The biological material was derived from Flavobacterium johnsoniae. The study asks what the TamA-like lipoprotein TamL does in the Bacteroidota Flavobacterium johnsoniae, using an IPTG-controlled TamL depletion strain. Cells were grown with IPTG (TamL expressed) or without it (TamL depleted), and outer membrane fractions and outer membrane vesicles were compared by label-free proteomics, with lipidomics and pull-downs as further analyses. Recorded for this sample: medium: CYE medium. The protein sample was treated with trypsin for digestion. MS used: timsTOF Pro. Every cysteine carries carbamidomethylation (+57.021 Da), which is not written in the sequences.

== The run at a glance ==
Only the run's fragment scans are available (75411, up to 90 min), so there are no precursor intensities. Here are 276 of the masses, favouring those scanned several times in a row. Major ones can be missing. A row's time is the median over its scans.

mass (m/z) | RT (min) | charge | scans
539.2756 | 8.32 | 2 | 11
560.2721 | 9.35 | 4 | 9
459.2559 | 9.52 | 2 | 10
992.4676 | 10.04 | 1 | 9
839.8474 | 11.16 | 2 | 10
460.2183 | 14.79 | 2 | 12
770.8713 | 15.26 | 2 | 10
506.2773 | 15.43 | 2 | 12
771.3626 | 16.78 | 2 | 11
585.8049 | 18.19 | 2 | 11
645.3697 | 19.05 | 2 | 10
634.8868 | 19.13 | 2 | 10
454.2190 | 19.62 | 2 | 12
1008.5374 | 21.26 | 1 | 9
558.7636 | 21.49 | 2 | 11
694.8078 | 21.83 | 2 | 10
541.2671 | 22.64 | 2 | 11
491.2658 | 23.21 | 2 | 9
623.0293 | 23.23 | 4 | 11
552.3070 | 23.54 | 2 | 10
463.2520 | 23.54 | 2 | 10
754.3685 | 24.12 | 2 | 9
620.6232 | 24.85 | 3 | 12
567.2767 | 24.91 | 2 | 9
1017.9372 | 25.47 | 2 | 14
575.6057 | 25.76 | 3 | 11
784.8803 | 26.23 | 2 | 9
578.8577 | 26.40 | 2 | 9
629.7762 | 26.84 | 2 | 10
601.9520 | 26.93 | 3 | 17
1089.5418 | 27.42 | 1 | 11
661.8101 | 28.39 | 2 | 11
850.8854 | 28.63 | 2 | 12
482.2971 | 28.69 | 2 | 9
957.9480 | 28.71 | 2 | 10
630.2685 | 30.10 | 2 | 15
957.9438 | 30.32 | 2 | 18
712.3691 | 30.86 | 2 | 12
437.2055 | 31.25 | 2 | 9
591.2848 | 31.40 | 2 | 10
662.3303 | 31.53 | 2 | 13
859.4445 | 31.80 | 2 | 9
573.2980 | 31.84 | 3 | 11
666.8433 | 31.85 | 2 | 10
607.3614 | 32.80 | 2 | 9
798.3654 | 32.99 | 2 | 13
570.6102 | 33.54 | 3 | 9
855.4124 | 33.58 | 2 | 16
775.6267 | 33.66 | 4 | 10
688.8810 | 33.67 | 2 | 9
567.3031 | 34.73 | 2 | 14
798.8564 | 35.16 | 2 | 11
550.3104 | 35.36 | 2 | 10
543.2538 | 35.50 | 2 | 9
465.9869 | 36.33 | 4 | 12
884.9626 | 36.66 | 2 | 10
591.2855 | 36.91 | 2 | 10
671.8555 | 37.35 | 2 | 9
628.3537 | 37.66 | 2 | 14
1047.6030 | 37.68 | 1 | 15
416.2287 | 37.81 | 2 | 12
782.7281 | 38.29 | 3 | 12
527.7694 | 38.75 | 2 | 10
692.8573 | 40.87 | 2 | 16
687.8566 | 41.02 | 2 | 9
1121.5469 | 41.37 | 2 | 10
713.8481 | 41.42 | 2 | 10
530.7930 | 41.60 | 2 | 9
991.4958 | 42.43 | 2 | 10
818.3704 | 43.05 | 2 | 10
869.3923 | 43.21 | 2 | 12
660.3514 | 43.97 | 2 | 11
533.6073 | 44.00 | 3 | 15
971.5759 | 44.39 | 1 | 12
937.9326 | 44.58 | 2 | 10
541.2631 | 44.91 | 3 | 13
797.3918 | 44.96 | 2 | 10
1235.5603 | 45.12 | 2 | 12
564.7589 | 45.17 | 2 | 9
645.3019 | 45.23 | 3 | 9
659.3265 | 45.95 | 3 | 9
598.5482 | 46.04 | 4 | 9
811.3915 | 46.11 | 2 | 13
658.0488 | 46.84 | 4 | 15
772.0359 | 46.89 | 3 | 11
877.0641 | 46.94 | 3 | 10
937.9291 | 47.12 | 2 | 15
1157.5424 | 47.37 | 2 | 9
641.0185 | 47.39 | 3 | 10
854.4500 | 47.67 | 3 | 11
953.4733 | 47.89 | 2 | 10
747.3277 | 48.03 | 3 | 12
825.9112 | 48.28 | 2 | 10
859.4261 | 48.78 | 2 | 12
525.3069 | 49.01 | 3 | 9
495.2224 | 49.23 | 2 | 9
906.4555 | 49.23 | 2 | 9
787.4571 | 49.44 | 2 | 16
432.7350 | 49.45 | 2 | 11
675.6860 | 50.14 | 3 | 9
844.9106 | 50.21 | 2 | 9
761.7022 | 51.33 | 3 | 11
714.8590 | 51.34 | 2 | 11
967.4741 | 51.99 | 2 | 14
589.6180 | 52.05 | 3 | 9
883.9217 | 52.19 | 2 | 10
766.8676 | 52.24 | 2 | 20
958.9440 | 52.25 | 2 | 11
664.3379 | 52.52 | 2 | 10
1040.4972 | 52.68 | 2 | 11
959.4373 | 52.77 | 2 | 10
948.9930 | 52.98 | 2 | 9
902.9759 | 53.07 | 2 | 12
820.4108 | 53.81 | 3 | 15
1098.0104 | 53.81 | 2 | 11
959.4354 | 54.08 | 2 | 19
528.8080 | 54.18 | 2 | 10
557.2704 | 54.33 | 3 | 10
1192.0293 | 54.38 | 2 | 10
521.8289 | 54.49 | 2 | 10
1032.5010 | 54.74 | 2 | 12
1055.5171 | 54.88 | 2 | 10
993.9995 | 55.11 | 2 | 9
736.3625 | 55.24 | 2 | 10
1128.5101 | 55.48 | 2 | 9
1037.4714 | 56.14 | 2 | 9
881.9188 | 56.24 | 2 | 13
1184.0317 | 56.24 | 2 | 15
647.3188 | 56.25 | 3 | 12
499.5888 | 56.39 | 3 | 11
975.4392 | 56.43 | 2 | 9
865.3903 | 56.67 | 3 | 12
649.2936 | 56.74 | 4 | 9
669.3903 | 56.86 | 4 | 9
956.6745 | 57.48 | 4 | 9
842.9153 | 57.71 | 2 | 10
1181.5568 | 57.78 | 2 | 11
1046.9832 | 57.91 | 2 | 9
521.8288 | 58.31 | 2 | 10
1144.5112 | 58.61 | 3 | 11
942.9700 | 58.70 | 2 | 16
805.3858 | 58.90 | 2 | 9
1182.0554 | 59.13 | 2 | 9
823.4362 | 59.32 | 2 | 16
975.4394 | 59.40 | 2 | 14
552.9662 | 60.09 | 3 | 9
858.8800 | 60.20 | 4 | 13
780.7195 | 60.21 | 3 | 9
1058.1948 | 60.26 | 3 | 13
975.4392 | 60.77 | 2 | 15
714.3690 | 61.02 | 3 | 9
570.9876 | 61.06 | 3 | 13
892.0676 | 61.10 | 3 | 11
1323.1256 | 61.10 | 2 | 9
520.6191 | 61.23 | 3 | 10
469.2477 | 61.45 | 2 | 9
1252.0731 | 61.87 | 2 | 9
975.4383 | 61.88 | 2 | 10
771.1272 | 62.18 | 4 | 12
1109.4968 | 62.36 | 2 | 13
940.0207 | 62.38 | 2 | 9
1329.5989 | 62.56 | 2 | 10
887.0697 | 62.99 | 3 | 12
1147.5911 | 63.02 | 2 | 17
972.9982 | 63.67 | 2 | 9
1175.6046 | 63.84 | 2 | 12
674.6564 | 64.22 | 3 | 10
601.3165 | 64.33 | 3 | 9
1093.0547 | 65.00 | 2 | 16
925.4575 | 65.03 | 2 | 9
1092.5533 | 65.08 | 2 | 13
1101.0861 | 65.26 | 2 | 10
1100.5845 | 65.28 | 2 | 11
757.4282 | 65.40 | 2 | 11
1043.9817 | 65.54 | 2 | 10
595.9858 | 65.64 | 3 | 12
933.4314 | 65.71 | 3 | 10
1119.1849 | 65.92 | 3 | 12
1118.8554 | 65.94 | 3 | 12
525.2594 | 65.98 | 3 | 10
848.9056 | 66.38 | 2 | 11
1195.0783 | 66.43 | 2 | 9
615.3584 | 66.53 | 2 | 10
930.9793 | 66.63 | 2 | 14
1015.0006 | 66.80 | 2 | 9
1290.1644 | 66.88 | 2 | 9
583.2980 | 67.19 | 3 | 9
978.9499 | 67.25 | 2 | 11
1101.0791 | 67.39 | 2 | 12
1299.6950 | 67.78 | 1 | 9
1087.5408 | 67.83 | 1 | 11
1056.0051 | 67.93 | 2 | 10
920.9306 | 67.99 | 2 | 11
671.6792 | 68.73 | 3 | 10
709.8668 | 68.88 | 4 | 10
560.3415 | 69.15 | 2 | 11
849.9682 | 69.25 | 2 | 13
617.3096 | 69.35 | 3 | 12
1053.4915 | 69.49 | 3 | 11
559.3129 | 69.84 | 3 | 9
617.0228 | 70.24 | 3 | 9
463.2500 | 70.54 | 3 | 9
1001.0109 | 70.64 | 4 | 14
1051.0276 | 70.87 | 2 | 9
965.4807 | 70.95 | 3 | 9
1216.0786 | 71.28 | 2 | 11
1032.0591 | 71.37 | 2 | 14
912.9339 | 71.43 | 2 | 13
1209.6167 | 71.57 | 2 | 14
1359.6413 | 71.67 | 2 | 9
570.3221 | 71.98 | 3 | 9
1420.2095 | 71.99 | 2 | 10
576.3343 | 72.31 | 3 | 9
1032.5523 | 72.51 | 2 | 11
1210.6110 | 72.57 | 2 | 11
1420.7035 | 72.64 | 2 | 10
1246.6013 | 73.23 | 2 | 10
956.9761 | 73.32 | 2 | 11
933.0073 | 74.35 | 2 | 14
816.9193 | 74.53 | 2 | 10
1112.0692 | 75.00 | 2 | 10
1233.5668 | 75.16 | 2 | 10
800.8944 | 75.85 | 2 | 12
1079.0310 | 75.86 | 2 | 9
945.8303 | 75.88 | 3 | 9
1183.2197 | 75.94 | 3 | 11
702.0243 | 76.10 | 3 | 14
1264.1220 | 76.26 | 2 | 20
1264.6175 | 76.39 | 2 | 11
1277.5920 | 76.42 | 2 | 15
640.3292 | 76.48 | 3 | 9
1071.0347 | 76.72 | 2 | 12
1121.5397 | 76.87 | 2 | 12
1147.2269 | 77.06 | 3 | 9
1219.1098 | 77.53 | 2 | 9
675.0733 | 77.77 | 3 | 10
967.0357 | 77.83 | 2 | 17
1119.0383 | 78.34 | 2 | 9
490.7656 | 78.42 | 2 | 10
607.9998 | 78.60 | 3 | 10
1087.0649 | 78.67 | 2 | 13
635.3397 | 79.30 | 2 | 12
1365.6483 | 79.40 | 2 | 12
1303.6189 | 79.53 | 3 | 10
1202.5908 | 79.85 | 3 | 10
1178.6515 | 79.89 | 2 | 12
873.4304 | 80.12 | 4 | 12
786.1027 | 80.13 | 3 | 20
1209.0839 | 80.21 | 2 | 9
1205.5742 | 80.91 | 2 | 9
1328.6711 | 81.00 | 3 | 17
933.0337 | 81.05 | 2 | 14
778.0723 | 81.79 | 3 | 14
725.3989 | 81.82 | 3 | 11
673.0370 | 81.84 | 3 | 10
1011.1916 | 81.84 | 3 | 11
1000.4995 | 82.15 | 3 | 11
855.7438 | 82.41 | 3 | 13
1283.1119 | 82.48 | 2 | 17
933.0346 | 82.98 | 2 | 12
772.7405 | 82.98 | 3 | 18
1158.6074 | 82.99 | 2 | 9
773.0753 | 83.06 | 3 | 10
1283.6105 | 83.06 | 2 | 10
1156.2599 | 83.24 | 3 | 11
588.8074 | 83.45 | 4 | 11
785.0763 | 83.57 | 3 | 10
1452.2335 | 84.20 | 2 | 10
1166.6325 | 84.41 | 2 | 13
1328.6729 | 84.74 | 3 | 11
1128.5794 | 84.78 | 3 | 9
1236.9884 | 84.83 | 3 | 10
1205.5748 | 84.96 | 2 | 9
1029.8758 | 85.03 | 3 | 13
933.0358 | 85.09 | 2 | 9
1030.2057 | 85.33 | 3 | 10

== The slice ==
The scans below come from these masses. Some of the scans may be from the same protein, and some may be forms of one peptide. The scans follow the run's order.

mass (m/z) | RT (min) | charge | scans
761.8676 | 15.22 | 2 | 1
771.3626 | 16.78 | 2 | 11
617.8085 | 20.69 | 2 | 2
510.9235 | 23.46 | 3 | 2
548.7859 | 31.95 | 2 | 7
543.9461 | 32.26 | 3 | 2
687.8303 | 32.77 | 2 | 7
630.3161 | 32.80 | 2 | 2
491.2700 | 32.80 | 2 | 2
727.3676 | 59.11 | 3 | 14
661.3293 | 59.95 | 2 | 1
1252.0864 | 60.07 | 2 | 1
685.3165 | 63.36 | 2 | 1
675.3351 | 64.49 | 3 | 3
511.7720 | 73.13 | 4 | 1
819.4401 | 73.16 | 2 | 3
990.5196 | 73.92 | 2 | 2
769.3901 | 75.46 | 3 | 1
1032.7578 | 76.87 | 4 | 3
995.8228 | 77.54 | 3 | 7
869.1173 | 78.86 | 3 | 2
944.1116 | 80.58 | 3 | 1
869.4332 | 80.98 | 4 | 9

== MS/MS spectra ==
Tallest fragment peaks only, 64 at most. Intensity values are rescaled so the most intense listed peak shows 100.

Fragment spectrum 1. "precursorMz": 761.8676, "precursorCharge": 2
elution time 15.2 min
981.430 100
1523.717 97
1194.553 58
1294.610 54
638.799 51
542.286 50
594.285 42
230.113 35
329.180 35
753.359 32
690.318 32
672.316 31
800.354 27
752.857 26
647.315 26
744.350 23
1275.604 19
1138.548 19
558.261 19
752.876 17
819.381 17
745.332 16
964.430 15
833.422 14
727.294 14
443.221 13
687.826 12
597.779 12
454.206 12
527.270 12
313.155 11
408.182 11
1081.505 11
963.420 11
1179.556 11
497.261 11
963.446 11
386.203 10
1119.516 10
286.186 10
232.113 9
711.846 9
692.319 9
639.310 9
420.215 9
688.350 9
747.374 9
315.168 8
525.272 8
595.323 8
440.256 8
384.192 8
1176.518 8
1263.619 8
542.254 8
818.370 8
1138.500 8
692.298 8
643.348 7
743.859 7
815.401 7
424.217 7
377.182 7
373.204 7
Ranking:
#1 TQVGGVYQNS[Dehydrated]SSTGR - speculative, 30%
#2 TQVGGVYQNSS[Dehydrated]STGR - speculative, 30%
#3 TQVGGVYQNSSST[Dehydrated]GR - speculative, 10%
#4 TQVGGVYQNSSS[Dehydrated]TGR - speculative, 5%
These differ only in where the modification sits.
Annotation (top candidate): y9 = 981.43; y12 = 1194.55; y13-NH3++ = 638.80; b6 = 542.29; b2 = 230.11; b3 = 329.18; precursor-NH3++ = 753.36; y7 = 690.32; y7-H2O = 672.32; y8-H2O = 800.35; precursor-H2O++ = 752.86; y13++ = 647.32; y13-H2O = 1275.60; y6-H2O = 558.26; y9-NH3 = 964.43; b8 = 833.42; b5 = 443.22; y12++ = 597.78; y9-H2O = 963.42; b4 = 386.20; y11-H2O = 1119.52; y4 = 420.22; b6-NH3 = 525.27; y12-H2O = 1176.52; y8 = 818.37; b8-H2O = 815.40; GGVY internal = 377.18

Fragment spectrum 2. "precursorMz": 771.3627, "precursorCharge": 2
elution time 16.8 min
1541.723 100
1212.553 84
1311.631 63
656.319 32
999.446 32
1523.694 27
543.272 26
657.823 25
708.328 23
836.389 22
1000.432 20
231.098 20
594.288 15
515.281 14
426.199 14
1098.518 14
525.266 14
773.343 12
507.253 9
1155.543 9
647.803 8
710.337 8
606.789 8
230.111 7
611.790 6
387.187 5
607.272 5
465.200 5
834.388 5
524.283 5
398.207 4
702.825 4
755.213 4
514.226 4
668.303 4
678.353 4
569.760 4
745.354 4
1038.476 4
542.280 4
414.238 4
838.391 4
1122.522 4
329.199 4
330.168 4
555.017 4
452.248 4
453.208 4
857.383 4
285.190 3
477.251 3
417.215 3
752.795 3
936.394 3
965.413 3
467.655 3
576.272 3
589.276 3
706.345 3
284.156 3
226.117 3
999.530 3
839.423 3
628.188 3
Ranking:
#1 TQ[Deamidated]VGGVYQNSSSTGR - good, 95%
Annotation: precursor = 1541.72; y12 = 1212.55; y13 = 1311.63; y13++ = 656.32; y9 = 999.45; b6 = 543.27; y7 = 708.33; y8 = 836.39; b2 = 231.10; y6 = 594.29; a6 = 515.28; b5-H2O = 426.20; y10 = 1098.52; b6-H2O = 525.27; y5 = 507.25; y11 = 1155.54; y13-NH3++ = 647.80; y12++ = 606.79; b4 = 387.19; b8 = 834.39; y11-NH3++ = 569.76; b11 = 1122.52; b3 = 330.17; y6-H2O = 576.27; b7 = 706.35

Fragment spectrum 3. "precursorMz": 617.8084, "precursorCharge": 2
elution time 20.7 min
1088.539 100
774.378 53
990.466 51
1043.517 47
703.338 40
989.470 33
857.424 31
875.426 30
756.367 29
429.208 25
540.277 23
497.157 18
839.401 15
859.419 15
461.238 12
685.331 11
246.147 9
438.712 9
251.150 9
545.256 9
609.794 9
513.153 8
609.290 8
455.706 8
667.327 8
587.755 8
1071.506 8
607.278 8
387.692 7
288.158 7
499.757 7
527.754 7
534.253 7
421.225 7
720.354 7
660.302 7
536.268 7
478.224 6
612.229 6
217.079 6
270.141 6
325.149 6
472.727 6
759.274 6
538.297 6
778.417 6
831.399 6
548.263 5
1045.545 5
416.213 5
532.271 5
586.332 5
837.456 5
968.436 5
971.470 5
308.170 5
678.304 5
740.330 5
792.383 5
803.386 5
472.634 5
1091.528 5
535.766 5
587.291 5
Ranking:
#1 HLTSTYATNVQ - firm, 99%
Annotation: b10 = 1088.54; b7 = 774.38; b6 = 703.34; b9 = 989.47; b8-H2O = 857.42; b8 = 875.43; b7-H2O = 756.37; b8-H2O++ = 429.21; b5 = 540.28; y4 = 461.24; b6-H2O = 685.33; y2 = 246.15; b2 = 251.15; precursor-NH3++ isotope = 609.79; precursor-NH3++ = 609.29; b10-NH3 = 1071.51; b7++ = 387.69; b4-H2O = 421.23; y5 = 532.27; y6-NH3 = 678.30; b10-H2O++ = 535.77

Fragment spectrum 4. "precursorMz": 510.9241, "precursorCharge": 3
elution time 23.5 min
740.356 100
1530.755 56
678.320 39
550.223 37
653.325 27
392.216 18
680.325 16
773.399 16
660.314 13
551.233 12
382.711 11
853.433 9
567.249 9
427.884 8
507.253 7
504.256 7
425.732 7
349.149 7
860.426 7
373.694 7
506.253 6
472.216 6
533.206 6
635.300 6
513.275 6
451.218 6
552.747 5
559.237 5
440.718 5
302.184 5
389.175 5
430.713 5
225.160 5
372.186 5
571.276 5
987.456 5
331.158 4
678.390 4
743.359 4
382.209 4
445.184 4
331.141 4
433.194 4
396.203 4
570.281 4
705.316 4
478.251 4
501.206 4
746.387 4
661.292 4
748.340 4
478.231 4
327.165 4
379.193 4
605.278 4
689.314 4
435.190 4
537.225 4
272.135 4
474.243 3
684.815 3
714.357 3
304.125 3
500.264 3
Ranking:
#1 RDYDKISFNSTGK - firm, 99%
Annotation: y7 = 740.36; precursor = 1530.76; b5 = 678.32; b4 = 550.22; y6 = 653.33; y4 = 392.22; b6-H2O = 773.40; b5-H2O = 660.31; y8 = 853.43; b8-H2O++ = 504.26; SFN internal = 349.15; b7-H2O = 860.43; y5 = 506.25; b4-NH3 = 533.21; b7-H2O++ = 430.71; SFN-H2O internal = 331.14; b6++ = 396.20; b9++ = 570.28; b5-NH3 = 661.29; y6++ = 327.17; b10-NH3++ = 605.28; b3 = 435.19; b2 = 272.14

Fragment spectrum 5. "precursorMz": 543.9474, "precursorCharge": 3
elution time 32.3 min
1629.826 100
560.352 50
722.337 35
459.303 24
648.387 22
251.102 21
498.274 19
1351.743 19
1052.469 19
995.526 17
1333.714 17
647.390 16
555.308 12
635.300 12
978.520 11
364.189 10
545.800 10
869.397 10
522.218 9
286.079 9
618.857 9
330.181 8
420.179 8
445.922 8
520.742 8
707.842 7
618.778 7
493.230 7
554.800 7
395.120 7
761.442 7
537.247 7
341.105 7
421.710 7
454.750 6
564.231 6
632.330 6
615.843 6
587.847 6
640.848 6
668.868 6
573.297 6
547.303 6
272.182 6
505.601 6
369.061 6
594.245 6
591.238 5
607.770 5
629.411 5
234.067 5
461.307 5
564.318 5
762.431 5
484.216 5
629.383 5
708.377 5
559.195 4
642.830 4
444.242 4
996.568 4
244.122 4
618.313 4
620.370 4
Ranking:
#1 DYDKISFNSTGKVR - firm, 99%
Annotation: precursor = 1629.83; y5 = 560.35; b6 = 722.34; y4 = 459.30; a2 = 251.10; y9++ = 498.27; y12 = 1351.74; b9-H2O = 1052.47; y9 = 995.53; y12-H2O = 1333.71; y6 = 647.39; b5 = 635.30; y10-H2O++ = 545.80; b7 = 869.40; b4 = 522.22; y11++ = 618.86; y10++ = 554.80; y8++ = 454.75; y13+++ = 505.60; y6-H2O = 629.38; DKIS internal = 444.24

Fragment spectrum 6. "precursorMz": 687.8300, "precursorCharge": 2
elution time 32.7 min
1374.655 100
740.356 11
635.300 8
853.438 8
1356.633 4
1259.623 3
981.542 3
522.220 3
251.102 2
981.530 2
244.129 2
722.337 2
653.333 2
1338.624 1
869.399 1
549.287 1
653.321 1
Relative to scan 4, the neutral mass is about 156.11 Da lighter. Recurring here: scan 4's y6, y7 and y8. Moved by the same mass: scan 4's b5 to 522.22 (b4 here).
Ranking:
#1 DYDKISFNSTGK - firm, 99%
Annotation: precursor = 1374.66; y7 = 740.36; b5 = 635.30; y8 = 853.44; y11 = 1259.62; y9 = 981.54; b4 = 522.22; a2 = 251.10; b6 = 722.34; b7 = 869.40; y6 = 653.32

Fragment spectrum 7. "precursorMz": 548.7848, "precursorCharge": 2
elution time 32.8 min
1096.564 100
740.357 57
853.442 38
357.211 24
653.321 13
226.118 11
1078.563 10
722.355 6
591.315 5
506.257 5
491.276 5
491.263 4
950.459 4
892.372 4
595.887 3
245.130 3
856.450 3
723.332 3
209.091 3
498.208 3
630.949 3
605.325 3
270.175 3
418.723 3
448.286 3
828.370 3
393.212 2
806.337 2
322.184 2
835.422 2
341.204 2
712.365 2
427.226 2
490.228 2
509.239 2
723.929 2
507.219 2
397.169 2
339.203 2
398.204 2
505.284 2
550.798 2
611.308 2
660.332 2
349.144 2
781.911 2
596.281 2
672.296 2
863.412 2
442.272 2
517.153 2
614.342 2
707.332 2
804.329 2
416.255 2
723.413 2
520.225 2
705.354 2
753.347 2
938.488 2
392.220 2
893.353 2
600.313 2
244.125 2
Relative to scan 6, the neutral mass is about 278.09 Da lighter. Recurring here: that scan's y6, y7 and y8. Moved by the same mass: scan 6's b4 to 244.13 (b2 here), b5 to 357.21 (b3 here), b7 to 591.32 (b5 here).
Ranking:
#1 DKISFNSTGK - firm, 99%
Annotation: precursor = 1096.56; y7 = 740.36; y8 = 853.44; b3 = 357.21; y6 = 653.32; b2-H2O = 226.12; y7-H2O = 722.36; b5 = 591.32; y5 = 506.26; y9++ = 491.28; b9 = 950.46; y7-NH3 = 723.33; y8-H2O = 835.42; y8++ = 427.23; b3-H2O = 339.20; b6 = 705.35; y4 = 392.22; b2 = 244.13

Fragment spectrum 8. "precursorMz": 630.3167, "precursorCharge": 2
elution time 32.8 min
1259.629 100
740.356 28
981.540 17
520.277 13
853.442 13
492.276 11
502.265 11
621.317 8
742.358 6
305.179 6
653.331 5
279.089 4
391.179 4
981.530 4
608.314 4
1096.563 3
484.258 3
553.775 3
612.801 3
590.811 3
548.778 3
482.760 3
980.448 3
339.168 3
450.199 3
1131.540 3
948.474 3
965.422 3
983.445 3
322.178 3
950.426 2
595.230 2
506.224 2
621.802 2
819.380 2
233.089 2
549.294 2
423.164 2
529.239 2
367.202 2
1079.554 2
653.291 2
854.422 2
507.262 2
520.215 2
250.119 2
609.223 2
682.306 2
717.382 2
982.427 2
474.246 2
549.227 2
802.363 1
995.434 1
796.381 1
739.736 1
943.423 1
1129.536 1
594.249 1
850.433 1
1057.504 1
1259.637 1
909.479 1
Against scan 6, the neutral mass is about 115.03 Da lighter. Recurring here: scan 6's y6, y7, y8 and y9. Moved by the same mass: scan 6's b5 to 520.28 (b4 here).
Ranking:
#1 YDKISFNSTGK - firm, 99%
Annotation: precursor = 1259.63; y7 = 740.36; y9 = 981.54; b4 = 520.28; y8 = 853.44; b4-H2O = 502.27; precursor-H2O++ = 621.32; y3 = 305.18; y6 = 653.33; y10 = 1096.56; y10++ = 548.78; y9-NH3++ = 482.76; FNST internal = 450.20; precursor-NH3++ = 621.80; y10-NH3 = 1079.55

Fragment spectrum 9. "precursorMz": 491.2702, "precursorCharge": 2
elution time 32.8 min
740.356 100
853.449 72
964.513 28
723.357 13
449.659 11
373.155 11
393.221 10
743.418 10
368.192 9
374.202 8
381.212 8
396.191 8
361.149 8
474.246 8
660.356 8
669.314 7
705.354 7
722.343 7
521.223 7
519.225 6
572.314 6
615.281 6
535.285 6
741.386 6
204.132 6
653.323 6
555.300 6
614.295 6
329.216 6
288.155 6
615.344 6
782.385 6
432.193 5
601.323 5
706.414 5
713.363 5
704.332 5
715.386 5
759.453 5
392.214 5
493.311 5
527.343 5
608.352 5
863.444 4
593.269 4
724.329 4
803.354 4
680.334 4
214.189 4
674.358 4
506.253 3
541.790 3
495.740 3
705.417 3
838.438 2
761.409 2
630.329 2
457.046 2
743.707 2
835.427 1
Compared with scan 7, the neutral mass is about 115.03 Da lighter. The peaks in common include scan 7's y4, y5, y6, y7 and y8. Shifted by that mass: that scan's b9 to 835.43 (b8 here).
Ranking:
#1 KISFNSTGK - firm, 99%
Annotation: y7 = 740.36; y8 = 853.45; y4-H2O = 374.20; y7-H2O = 722.34; b5-H2O = 572.31; y2 = 204.13; y6 = 653.32; b3 = 329.22; y3-NH3 = 288.16; y4 = 392.21; a2 = 214.19; y5 = 506.25; b8 = 835.43

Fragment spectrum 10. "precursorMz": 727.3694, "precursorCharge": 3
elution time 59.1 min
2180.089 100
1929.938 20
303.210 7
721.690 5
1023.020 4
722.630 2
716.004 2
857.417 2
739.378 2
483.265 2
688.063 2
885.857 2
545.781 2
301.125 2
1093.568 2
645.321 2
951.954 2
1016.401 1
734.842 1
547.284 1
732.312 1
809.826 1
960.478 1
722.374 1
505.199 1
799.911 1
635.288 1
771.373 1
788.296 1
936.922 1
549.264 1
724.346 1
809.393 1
Ranking:
#1 HLTSTYATNVQWNVFDKR - tentative, 60%
Annotation: precursor = 2180.09; y16 = 1929.94; y2 = 303.21; precursor-NH3+++ = 721.69; b8-H2O = 857.42; y12++ = 739.38

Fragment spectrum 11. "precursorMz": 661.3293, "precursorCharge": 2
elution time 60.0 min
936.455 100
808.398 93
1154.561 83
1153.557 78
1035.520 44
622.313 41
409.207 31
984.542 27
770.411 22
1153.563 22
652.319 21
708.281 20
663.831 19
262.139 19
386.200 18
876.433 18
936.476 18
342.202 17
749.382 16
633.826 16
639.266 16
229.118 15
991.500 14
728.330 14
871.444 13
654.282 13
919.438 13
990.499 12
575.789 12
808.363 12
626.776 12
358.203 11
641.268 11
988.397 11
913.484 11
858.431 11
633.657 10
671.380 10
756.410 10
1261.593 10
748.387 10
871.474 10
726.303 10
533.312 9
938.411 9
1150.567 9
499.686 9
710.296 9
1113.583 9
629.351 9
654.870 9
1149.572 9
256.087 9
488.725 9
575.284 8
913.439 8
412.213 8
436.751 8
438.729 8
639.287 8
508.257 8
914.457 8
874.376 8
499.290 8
Ranking:
#1 ATNVQWNVFDK - firm, 99%
Annotation: y7 = 936.46; y6 = 808.40; y8 = 1035.52; y5 = 622.31; y3 = 409.21; precursor-H2O++ = 652.32; y2 = 262.14; b4 = 386.20; y7-NH3 = 919.44; y9++ isotope = 575.79; y9 isotope = 1150.57; y9 = 1149.57; y9++ = 575.28; b8 = 913.44

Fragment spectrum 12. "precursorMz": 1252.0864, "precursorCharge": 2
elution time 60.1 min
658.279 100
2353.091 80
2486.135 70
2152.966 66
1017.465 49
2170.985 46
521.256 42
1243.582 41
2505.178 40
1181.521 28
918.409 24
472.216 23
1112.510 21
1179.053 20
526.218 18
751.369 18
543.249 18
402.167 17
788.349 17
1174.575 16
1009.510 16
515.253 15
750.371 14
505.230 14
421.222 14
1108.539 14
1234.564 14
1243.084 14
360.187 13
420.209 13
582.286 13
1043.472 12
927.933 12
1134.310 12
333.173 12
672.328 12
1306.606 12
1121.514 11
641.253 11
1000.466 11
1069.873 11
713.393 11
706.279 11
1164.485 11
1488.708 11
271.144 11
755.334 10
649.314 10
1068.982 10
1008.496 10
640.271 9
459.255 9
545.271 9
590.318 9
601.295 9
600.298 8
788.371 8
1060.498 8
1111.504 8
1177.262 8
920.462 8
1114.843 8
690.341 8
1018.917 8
Ranking:
#1 TGAGNAADPYVYNTTSGITQTSSIN - firm, 99%
Annotation: b8 = 658.28; b24-H2O = 2353.09; b22-H2O = 2152.97; b11 = 1017.47; b22 = 2170.99; y5 = 521.26; precursor-NH3++ = 1243.58; b10 = 918.41; b6 = 472.22; b7-NH3 = 526.22; b7 = 543.25; a7 = 515.25; y7 = 750.37; y11 = 1108.54; precursor-H2O++ = 1243.08; y4 = 420.21; y3 = 333.17; y13-NH3 = 1306.61; b8-NH3 = 641.25; b9 = 755.33; y6 = 649.31; b8-H2O = 640.27; y9 = 920.46

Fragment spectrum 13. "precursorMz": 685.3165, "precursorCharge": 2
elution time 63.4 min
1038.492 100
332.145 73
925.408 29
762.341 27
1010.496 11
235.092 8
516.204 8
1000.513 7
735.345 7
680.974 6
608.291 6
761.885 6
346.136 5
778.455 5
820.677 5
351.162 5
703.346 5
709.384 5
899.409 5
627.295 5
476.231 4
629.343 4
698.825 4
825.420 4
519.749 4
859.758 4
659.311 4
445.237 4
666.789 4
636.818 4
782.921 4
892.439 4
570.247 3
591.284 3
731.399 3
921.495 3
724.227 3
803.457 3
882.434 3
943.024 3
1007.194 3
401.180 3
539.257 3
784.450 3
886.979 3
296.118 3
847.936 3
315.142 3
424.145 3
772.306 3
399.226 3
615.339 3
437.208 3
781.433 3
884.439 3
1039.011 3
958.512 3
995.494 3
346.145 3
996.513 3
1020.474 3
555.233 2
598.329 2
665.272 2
Ranking:
#1 REDDFVYLPTD - firm, 99%
Annotation: b8 = 1038.49; y3 = 332.15; b7 = 925.41; b6 = 762.34; a8 = 1010.50; y2 = 235.09; b4 = 516.20; y5 = 608.29; b8++ = 519.75; b3 = 401.18; b8-H2O = 1020.47

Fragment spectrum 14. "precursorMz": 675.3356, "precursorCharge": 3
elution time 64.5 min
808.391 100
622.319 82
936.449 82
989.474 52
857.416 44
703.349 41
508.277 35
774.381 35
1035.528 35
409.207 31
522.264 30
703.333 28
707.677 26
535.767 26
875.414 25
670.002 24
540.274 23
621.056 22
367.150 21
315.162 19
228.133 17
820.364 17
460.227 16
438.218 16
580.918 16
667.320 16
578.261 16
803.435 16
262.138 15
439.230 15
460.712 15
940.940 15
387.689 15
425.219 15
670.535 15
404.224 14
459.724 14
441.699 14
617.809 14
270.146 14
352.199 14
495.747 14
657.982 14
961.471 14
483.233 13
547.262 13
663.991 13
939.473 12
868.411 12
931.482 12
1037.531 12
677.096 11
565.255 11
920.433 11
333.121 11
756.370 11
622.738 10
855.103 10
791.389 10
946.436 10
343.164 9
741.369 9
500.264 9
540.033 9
Compared with scan 11, the neutral mass is about 702.34 Da heavier. Shared peaks include scan 11's y2, y3, y5, y6, y7 and y8.
Ranking:
#1 HLTSTYATNVQWNVFDK - firm, 99%
Annotation: y6 = 808.39; y5 = 622.32; y7 = 936.45; b9 = 989.47; b8-H2O = 857.42; y4 = 508.28; b7 = 774.38; y8 = 1035.53; y3 = 409.21; b5-H2O = 522.26; b6 = 703.33; b10-H2O++ = 535.77; b8 = 875.41; b5 = 540.27; VQ internal = 228.13; y7-NH3++ = 460.23; b8++ = 438.22; y2 = 262.14; b4 = 439.23; b7++ = 387.69; y7-H2O++ = 459.72; b3 = 352.20; a9 = 961.47; WNVF internal = 547.26; b7-H2O = 756.37; b6-H2O++ = 343.16

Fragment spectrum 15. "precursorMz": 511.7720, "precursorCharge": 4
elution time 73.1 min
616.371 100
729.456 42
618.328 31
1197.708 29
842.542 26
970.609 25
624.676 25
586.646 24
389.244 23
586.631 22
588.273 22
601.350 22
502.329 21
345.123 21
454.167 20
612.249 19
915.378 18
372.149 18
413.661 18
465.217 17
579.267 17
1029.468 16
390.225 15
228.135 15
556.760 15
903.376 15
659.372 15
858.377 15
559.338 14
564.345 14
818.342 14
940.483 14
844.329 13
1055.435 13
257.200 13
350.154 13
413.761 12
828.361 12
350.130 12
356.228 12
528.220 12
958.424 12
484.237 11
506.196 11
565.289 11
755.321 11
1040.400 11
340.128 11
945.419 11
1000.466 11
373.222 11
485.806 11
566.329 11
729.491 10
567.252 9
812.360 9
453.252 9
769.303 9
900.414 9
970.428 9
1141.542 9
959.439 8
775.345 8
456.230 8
Ranking:
#1 SSINSHDWFGALINLNKK - good, 90%
Annotation: y5 = 616.37; y6 = 729.46; y7 = 842.54; y9 = 970.61; y3 = 389.24; y4 = 502.33; NSHD internal = 454.17; y10++ = 559.34; b17-H2O++ = 940.48; LNK internal = 356.23; DWFG internal = 506.20; y10+++ = 373.22; y9++ = 485.81

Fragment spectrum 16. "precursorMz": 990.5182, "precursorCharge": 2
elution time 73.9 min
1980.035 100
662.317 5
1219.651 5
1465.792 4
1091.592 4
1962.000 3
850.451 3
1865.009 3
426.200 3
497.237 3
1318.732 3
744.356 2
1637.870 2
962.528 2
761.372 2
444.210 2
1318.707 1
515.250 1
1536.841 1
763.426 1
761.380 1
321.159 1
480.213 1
Ranking:
#1 DNLTAFVQGAISQQGFKR - fair, 70%
#2 NDLTAFVQGAISQQGFKR - speculative, 25%
The fragments do not clearly separate these candidates.
Annotation (top candidate): precursor = 1980.04; b6 = 662.32; y11 = 1219.65; y13 = 1465.79; y10 = 1091.59; y7 = 850.45; y17 = 1865.01; b4-H2O = 426.20; b5-H2O = 497.24; y12 = 1318.73; b7-NH3 = 744.36; y15 = 1637.87; b4 = 444.21; b5 = 515.25; y14 = 1536.84; y6 = 763.43; b7 = 761.38

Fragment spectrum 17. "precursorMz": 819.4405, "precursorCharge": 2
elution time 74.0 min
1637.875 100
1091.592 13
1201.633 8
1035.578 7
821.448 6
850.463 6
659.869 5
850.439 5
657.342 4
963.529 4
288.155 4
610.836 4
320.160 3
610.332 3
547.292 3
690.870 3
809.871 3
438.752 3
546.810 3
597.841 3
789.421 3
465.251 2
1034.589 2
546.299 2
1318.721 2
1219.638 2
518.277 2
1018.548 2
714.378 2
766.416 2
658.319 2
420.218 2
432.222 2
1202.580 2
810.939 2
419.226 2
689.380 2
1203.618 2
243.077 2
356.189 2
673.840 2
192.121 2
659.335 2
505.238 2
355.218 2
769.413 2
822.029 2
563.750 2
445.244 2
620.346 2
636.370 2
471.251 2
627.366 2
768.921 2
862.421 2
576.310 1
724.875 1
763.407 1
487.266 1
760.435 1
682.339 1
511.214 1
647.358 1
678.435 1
Ranking:
#1 TAFVQGAISQQGFKR - firm, 99%
Annotation: precursor = 1637.88; y10 = 1091.59; y11-H2O = 1201.63; y7 = 850.46; y12++ = 659.87; b7-H2O = 657.34; y8 = 963.53; y11++ isotope = 610.84; b3 = 320.16; y11++ = 610.33; b5 = 547.29; y9 = 1034.59; y10++ = 546.30; y12 = 1318.72; y11 = 1219.64; b7-NH3 = 658.32; FVQG internal = 432.22; precursor-NH3++ = 810.94; b4 = 419.23; y14++ = 768.92; y13-NH3++ = 724.88; y6 = 763.41

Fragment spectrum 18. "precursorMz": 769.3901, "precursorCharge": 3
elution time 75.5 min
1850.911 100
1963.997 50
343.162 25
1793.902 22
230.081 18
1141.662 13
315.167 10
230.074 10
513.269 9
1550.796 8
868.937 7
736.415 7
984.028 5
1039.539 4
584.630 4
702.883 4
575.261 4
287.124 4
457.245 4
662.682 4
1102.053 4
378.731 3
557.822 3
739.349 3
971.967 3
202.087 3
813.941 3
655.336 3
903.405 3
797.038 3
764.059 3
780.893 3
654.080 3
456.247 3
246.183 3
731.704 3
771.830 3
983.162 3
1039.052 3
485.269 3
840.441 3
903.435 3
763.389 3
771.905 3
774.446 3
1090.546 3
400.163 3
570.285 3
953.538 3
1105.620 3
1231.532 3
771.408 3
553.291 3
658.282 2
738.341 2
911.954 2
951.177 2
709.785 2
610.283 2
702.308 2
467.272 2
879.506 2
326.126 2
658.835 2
Ranking:
#1 NDLLGGGEFFDNTVASLRPAGR - good, 90%
Annotation: y18 = 1850.91; y19 = 1964.00; b3 = 343.16; y17 = 1793.90; y11 = 1141.66; a3 = 315.17; b2 = 230.07; b5 = 513.27; y14 = 1550.80; y16++ = 868.94; y7++ = 378.73; y19+++ = 655.34; b4 = 456.25; y20++ = 1039.05; y15++ = 840.44; b9 = 903.44; precursor-H2O+++ = 763.39; b6 = 570.29; b8-H2O = 738.34; b7-NH3 = 610.28

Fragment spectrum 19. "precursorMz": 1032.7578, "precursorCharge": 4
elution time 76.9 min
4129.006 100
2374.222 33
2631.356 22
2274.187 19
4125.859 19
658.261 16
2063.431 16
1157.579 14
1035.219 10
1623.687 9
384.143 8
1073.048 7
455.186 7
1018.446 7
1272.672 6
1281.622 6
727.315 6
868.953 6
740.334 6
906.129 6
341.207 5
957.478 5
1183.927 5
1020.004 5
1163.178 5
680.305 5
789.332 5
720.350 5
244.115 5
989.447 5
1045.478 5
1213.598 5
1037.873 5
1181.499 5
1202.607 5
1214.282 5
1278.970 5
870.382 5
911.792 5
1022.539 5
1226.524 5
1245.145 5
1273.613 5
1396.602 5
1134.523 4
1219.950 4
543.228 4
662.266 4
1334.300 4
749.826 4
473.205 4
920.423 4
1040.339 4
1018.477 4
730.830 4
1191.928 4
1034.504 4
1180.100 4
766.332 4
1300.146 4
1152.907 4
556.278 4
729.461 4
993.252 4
Ranking:
#1 TGAGN[Deamidated]AADPYVYNTTSGITQTSSINSHDWFGALINLNKK - fair, 80%
Annotation: y21 = 2374.22; y24 = 2631.36; b17-H2O = 1623.69; y19++ = 1073.05; b6-H2O = 455.19; b11 = 1018.45; y23++ = 1272.67; b12 = 1181.50; y18++ = 1022.54; b14 = 1396.60; b6 = 473.21; y6 = 729.46

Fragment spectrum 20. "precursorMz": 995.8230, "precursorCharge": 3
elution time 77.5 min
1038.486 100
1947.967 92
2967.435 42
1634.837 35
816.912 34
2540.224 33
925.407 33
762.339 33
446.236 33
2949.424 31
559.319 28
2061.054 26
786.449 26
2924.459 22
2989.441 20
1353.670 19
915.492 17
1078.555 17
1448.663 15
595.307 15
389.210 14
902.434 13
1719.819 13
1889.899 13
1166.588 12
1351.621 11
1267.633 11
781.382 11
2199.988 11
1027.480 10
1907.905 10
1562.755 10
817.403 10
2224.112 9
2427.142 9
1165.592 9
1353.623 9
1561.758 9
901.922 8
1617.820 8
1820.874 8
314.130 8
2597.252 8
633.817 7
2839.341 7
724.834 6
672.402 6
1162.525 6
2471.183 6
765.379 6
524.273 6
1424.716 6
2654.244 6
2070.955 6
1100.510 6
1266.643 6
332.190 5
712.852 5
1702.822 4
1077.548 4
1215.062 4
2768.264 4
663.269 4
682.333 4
Against scan 13, this peptide measures about 1615.83 Da heavier. Recurring here: that scan's b6, b7 and b8. Shifted by that mass: that scan's y3 to 1947.97 (y19 here), y5 to 2224.11 (y21 here).
Ranking:
#1 REDDFVYLPTDPLASTSYENILGGNAK - firm, 99%
Annotation: b8 = 1038.49; y19 = 1947.97; y16 = 1634.84; b14++ = 816.91; b22 = 2540.22; b7 = 925.41; b6 = 762.34; y5 = 446.24; y6 = 559.32; y20 = 2061.05; y8 = 786.45; y13 = 1353.67; y9 = 915.49; y10 = 1078.56; b12 = 1448.66; PTDPLA internal = 595.31; y4 = 389.21; b16-NH3++ = 902.43; b15 = 1719.82; b17-H2O = 1889.90; y11 isotope = 1166.59; b11 = 1351.62; b13++ = 781.38; b19 = 2199.99; b18-NH3++ = 1027.48; b17 = 1907.91; b13 isotope = 1562.76; y21 = 2224.11; b21 = 2427.14; y11 = 1165.59; b13 = 1561.76; b16-H2O++ = 901.92; y16-NH3 = 1617.82; b16 = 1820.87; b23 = 2597.25; y12++ = 633.82; b26 = 2839.34; b12++ = 724.83; y7 = 672.40; PTDPL internal = 524.27; y14 = 1424.72; b24 = 2654.24; b18 = 2070.96; b19++ = 1100.51; y12 = 1266.64; y3 = 332.19; y14++ = 712.85; b15-NH3 = 1702.82; b25 = 2768.26; b5 = 663.27

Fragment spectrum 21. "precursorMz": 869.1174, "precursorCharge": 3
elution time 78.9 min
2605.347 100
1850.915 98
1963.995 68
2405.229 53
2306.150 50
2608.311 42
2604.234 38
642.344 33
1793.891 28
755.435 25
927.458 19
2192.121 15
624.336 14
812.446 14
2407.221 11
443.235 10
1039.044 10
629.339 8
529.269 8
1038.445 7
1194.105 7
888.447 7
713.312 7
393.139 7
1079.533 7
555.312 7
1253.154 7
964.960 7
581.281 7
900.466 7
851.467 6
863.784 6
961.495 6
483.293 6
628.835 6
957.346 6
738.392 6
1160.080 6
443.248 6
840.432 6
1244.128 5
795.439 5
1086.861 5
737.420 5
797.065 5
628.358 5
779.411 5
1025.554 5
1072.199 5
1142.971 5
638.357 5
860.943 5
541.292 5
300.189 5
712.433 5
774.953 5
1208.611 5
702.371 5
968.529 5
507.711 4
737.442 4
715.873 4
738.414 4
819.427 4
Relative to scan 18, this peptide measures about 299.18 Da heavier. Shared peaks include scan 18's y15++, y17, y18, y19 and y20++. Moved by the same mass: scan 18's b2 to 529.27 (b5 here), b3 to 642.34 (b6 here), b4 to 755.44 (b7 here), b5 to 812.45 (b8 here).
Ranking:
#1 TVVNDLLGGGEFFDNTVASLRPAGR - good, 90%
Annotation: precursor = 2605.35; y18 = 1850.92; y19 = 1964.00; y23 = 2405.23; y22 = 2306.15; b6 = 642.34; y17 = 1793.89; b7 = 755.44; y21 = 2192.12; b6-H2O = 624.34; b8 = 812.45; y20++ = 1039.04; y12++ isotope = 629.34; b5 = 529.27; y23-H2O++ = 1194.11; y17-H2O++ = 888.45; b9-H2O = 851.47; y12++ = 628.84; y15++ = 840.43; y24-NH3++ = 1244.13; b8-NH3 = 795.44; b7-H2O = 737.42; b3 = 300.19; y13++ = 702.37; b7-NH3 = 738.41

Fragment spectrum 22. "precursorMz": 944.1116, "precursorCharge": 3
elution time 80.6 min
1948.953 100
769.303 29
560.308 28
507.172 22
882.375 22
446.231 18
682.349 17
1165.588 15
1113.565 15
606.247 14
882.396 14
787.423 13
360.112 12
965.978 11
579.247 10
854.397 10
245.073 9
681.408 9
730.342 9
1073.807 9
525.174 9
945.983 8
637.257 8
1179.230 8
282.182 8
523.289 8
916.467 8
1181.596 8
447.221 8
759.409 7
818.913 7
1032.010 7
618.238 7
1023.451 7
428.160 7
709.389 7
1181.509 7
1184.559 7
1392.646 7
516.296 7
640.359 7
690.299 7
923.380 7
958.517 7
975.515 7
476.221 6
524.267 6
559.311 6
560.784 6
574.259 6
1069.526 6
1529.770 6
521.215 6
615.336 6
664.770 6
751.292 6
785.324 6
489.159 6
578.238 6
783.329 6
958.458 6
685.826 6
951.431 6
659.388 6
Ranking:
#1 EDDFVYLPTDPLASTSYENILGGN[Deamidated]AK - tentative, 50%
#2 EDDFVYLPTDPLASTSYEN[Deamidated]ILGGNAK - speculative, 20%
These differ only in where the modification sits.
Annotation (top candidate): y19 = 1948.95; b6 = 769.30; y6 = 560.31; b4 = 507.17; b5 = 606.25; b7 = 882.40; y8 = 787.42; y19-H2O++ = 965.98; a7 = 854.40; b2 = 245.07; PLA internal = 282.18; FVYL internal = 523.29; y9 = 916.47; y5 = 447.22; b6-H2O = 751.29; b4-H2O = 489.16

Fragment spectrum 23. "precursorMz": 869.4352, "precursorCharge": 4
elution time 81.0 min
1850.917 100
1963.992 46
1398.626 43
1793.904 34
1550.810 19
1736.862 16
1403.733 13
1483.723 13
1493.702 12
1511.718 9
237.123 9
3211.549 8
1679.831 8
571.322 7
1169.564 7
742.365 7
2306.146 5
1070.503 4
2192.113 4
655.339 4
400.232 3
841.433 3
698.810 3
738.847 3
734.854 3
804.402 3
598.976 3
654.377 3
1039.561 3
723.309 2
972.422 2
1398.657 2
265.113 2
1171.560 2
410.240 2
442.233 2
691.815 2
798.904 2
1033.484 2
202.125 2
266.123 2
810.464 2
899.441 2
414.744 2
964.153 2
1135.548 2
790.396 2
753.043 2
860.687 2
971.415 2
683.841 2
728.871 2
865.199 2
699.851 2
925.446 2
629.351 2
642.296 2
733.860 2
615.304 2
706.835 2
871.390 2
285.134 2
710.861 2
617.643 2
Relative to scan 21, the neutral mass is about 869.38 Da heavier. Shared peaks include scan 21's y17, y18, y19, y21 and y22. Moved by the same mass: that scan's b3 to 1169.56 (b10 here), b5 to 1398.63 (b12 here), b6 to 1511.72 (b13 here).
Ranking:
#1 TYTGYHFTVVNDLLGGGEFFDNTVASLRPAGR - good, 90%
Annotation: y18 = 1850.92; y19 = 1963.99; b12 = 1398.63; y17 = 1793.90; y14 = 1550.81; y16 = 1736.86; y13 = 1403.73; a13 = 1483.72; b13-H2O = 1493.70; b13 = 1511.72; a2 = 237.12; y15 = 1679.83; y11++ = 571.32; b10 = 1169.56; y22 = 2306.15; b9 = 1070.50; y21 = 2192.11; y19+++ = 655.34; y4 = 400.23; b14-NH3++ = 804.40; b6 = 723.31; y8-NH3 = 810.46; b8 = 971.42; b11++ = 642.30; HF internal = 285.13; y18+++ = 617.64

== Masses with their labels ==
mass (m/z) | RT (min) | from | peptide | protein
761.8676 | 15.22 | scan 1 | TQVGGVYQNS[Dehydrated]SSTGR (only a guess) | SusC-like TonB-dependent receptor (A5FLZ8), if the peptide is right
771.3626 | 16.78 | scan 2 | TQ[Deamidated]VGGVYQNSSSTGR | SusC-like TonB-dependent receptor (A5FLZ8)
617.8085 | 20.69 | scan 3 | HLTSTYATNVQ | SusC-like TonB-dependent receptor (A5FLZ8)
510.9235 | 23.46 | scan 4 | RDYDKISFNSTGK | SusC-like TonB-dependent receptor (A5FLZ8)
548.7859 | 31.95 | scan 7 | DKISFNSTGK | SusC-like TonB-dependent receptor (A5FLZ8)
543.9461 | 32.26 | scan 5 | DYDKISFNSTGKVR | SusC-like TonB-dependent receptor (A5FLZ8)
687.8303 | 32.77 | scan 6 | DYDKISFNSTGK | SusC-like TonB-dependent receptor (A5FLZ8)
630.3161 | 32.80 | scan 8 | YDKISFNSTGK | SusC-like TonB-dependent receptor (A5FLZ8)
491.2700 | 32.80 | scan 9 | KISFNSTGK | SusC-like TonB-dependent receptor (A5FLZ8)
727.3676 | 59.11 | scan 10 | HLTSTYATNVQWNVFDKR (uncertain) | SusC-like TonB-dependent receptor (A5FLZ8), if the peptide is right
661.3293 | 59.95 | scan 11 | ATNVQWNVFDK | SusC-like TonB-dependent receptor (A5FLZ8)
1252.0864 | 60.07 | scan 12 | TGAGNAADPYVYNTTSGITQTSSIN | SusC-like TonB-dependent receptor (A5FLZ8)
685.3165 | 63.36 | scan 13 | REDDFVYLPTD | SusC-like TonB-dependent receptor (A5FLZ8)
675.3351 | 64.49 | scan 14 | HLTSTYATNVQWNVFDK | SusC-like TonB-dependent receptor (A5FLZ8)
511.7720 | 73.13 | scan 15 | SSINSHDWFGALINLNKK | SusC-like TonB-dependent receptor (A5FLZ8)
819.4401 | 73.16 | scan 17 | TAFVQGAISQQGFKR | SusC-like TonB-dependent receptor (A5FLZ8)
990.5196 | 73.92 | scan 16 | DNLTAFVQGAISQQGFKR (uncertain) | SusC-like TonB-dependent receptor (A5FLZ8), if the peptide is right
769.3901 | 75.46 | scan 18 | NDLLGGGEFFDNTVASLRPAGR | SusC-like TonB-dependent receptor (A5FLZ8)
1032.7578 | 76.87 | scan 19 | TGAGN[Deamidated]AADPYVYNTTSGITQTSSINSHDWFGALINLNKK (uncertain) | SusC-like TonB-dependent receptor (A5FLZ8), if the peptide is right
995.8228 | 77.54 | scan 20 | REDDFVYLPTDPLASTSYENILGGNAK | SusC-like TonB-dependent receptor (A5FLZ8)
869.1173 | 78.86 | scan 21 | TVVNDLLGGGEFFDNTVASLRPAGR | SusC-like TonB-dependent receptor (A5FLZ8)
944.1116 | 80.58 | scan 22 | EDDFVYLPTDPLASTSYENILGGN[Deamidated]AK (uncertain) | SusC-like TonB-dependent receptor (A5FLZ8), if the peptide is right
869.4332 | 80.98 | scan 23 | TYTGYHFTVVNDLLGGGEFFDNTVASLRPAGR | SusC-like TonB-dependent receptor (A5FLZ8)

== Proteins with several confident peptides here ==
- Scans 2, 3, 4, 5, 6, 7, 8, 9, 11, 12, 13, 14, 15, 17, 18, 20, 21 and 23: 18 peptides of SusC-like TonB-dependent receptor (Fjoh_0736, A5FLZ8). These scans cover residues 446-499, 514-577 and 593-633 of its 942 residues. Scans 1, 10, 16, 19 and 22 may belong here too.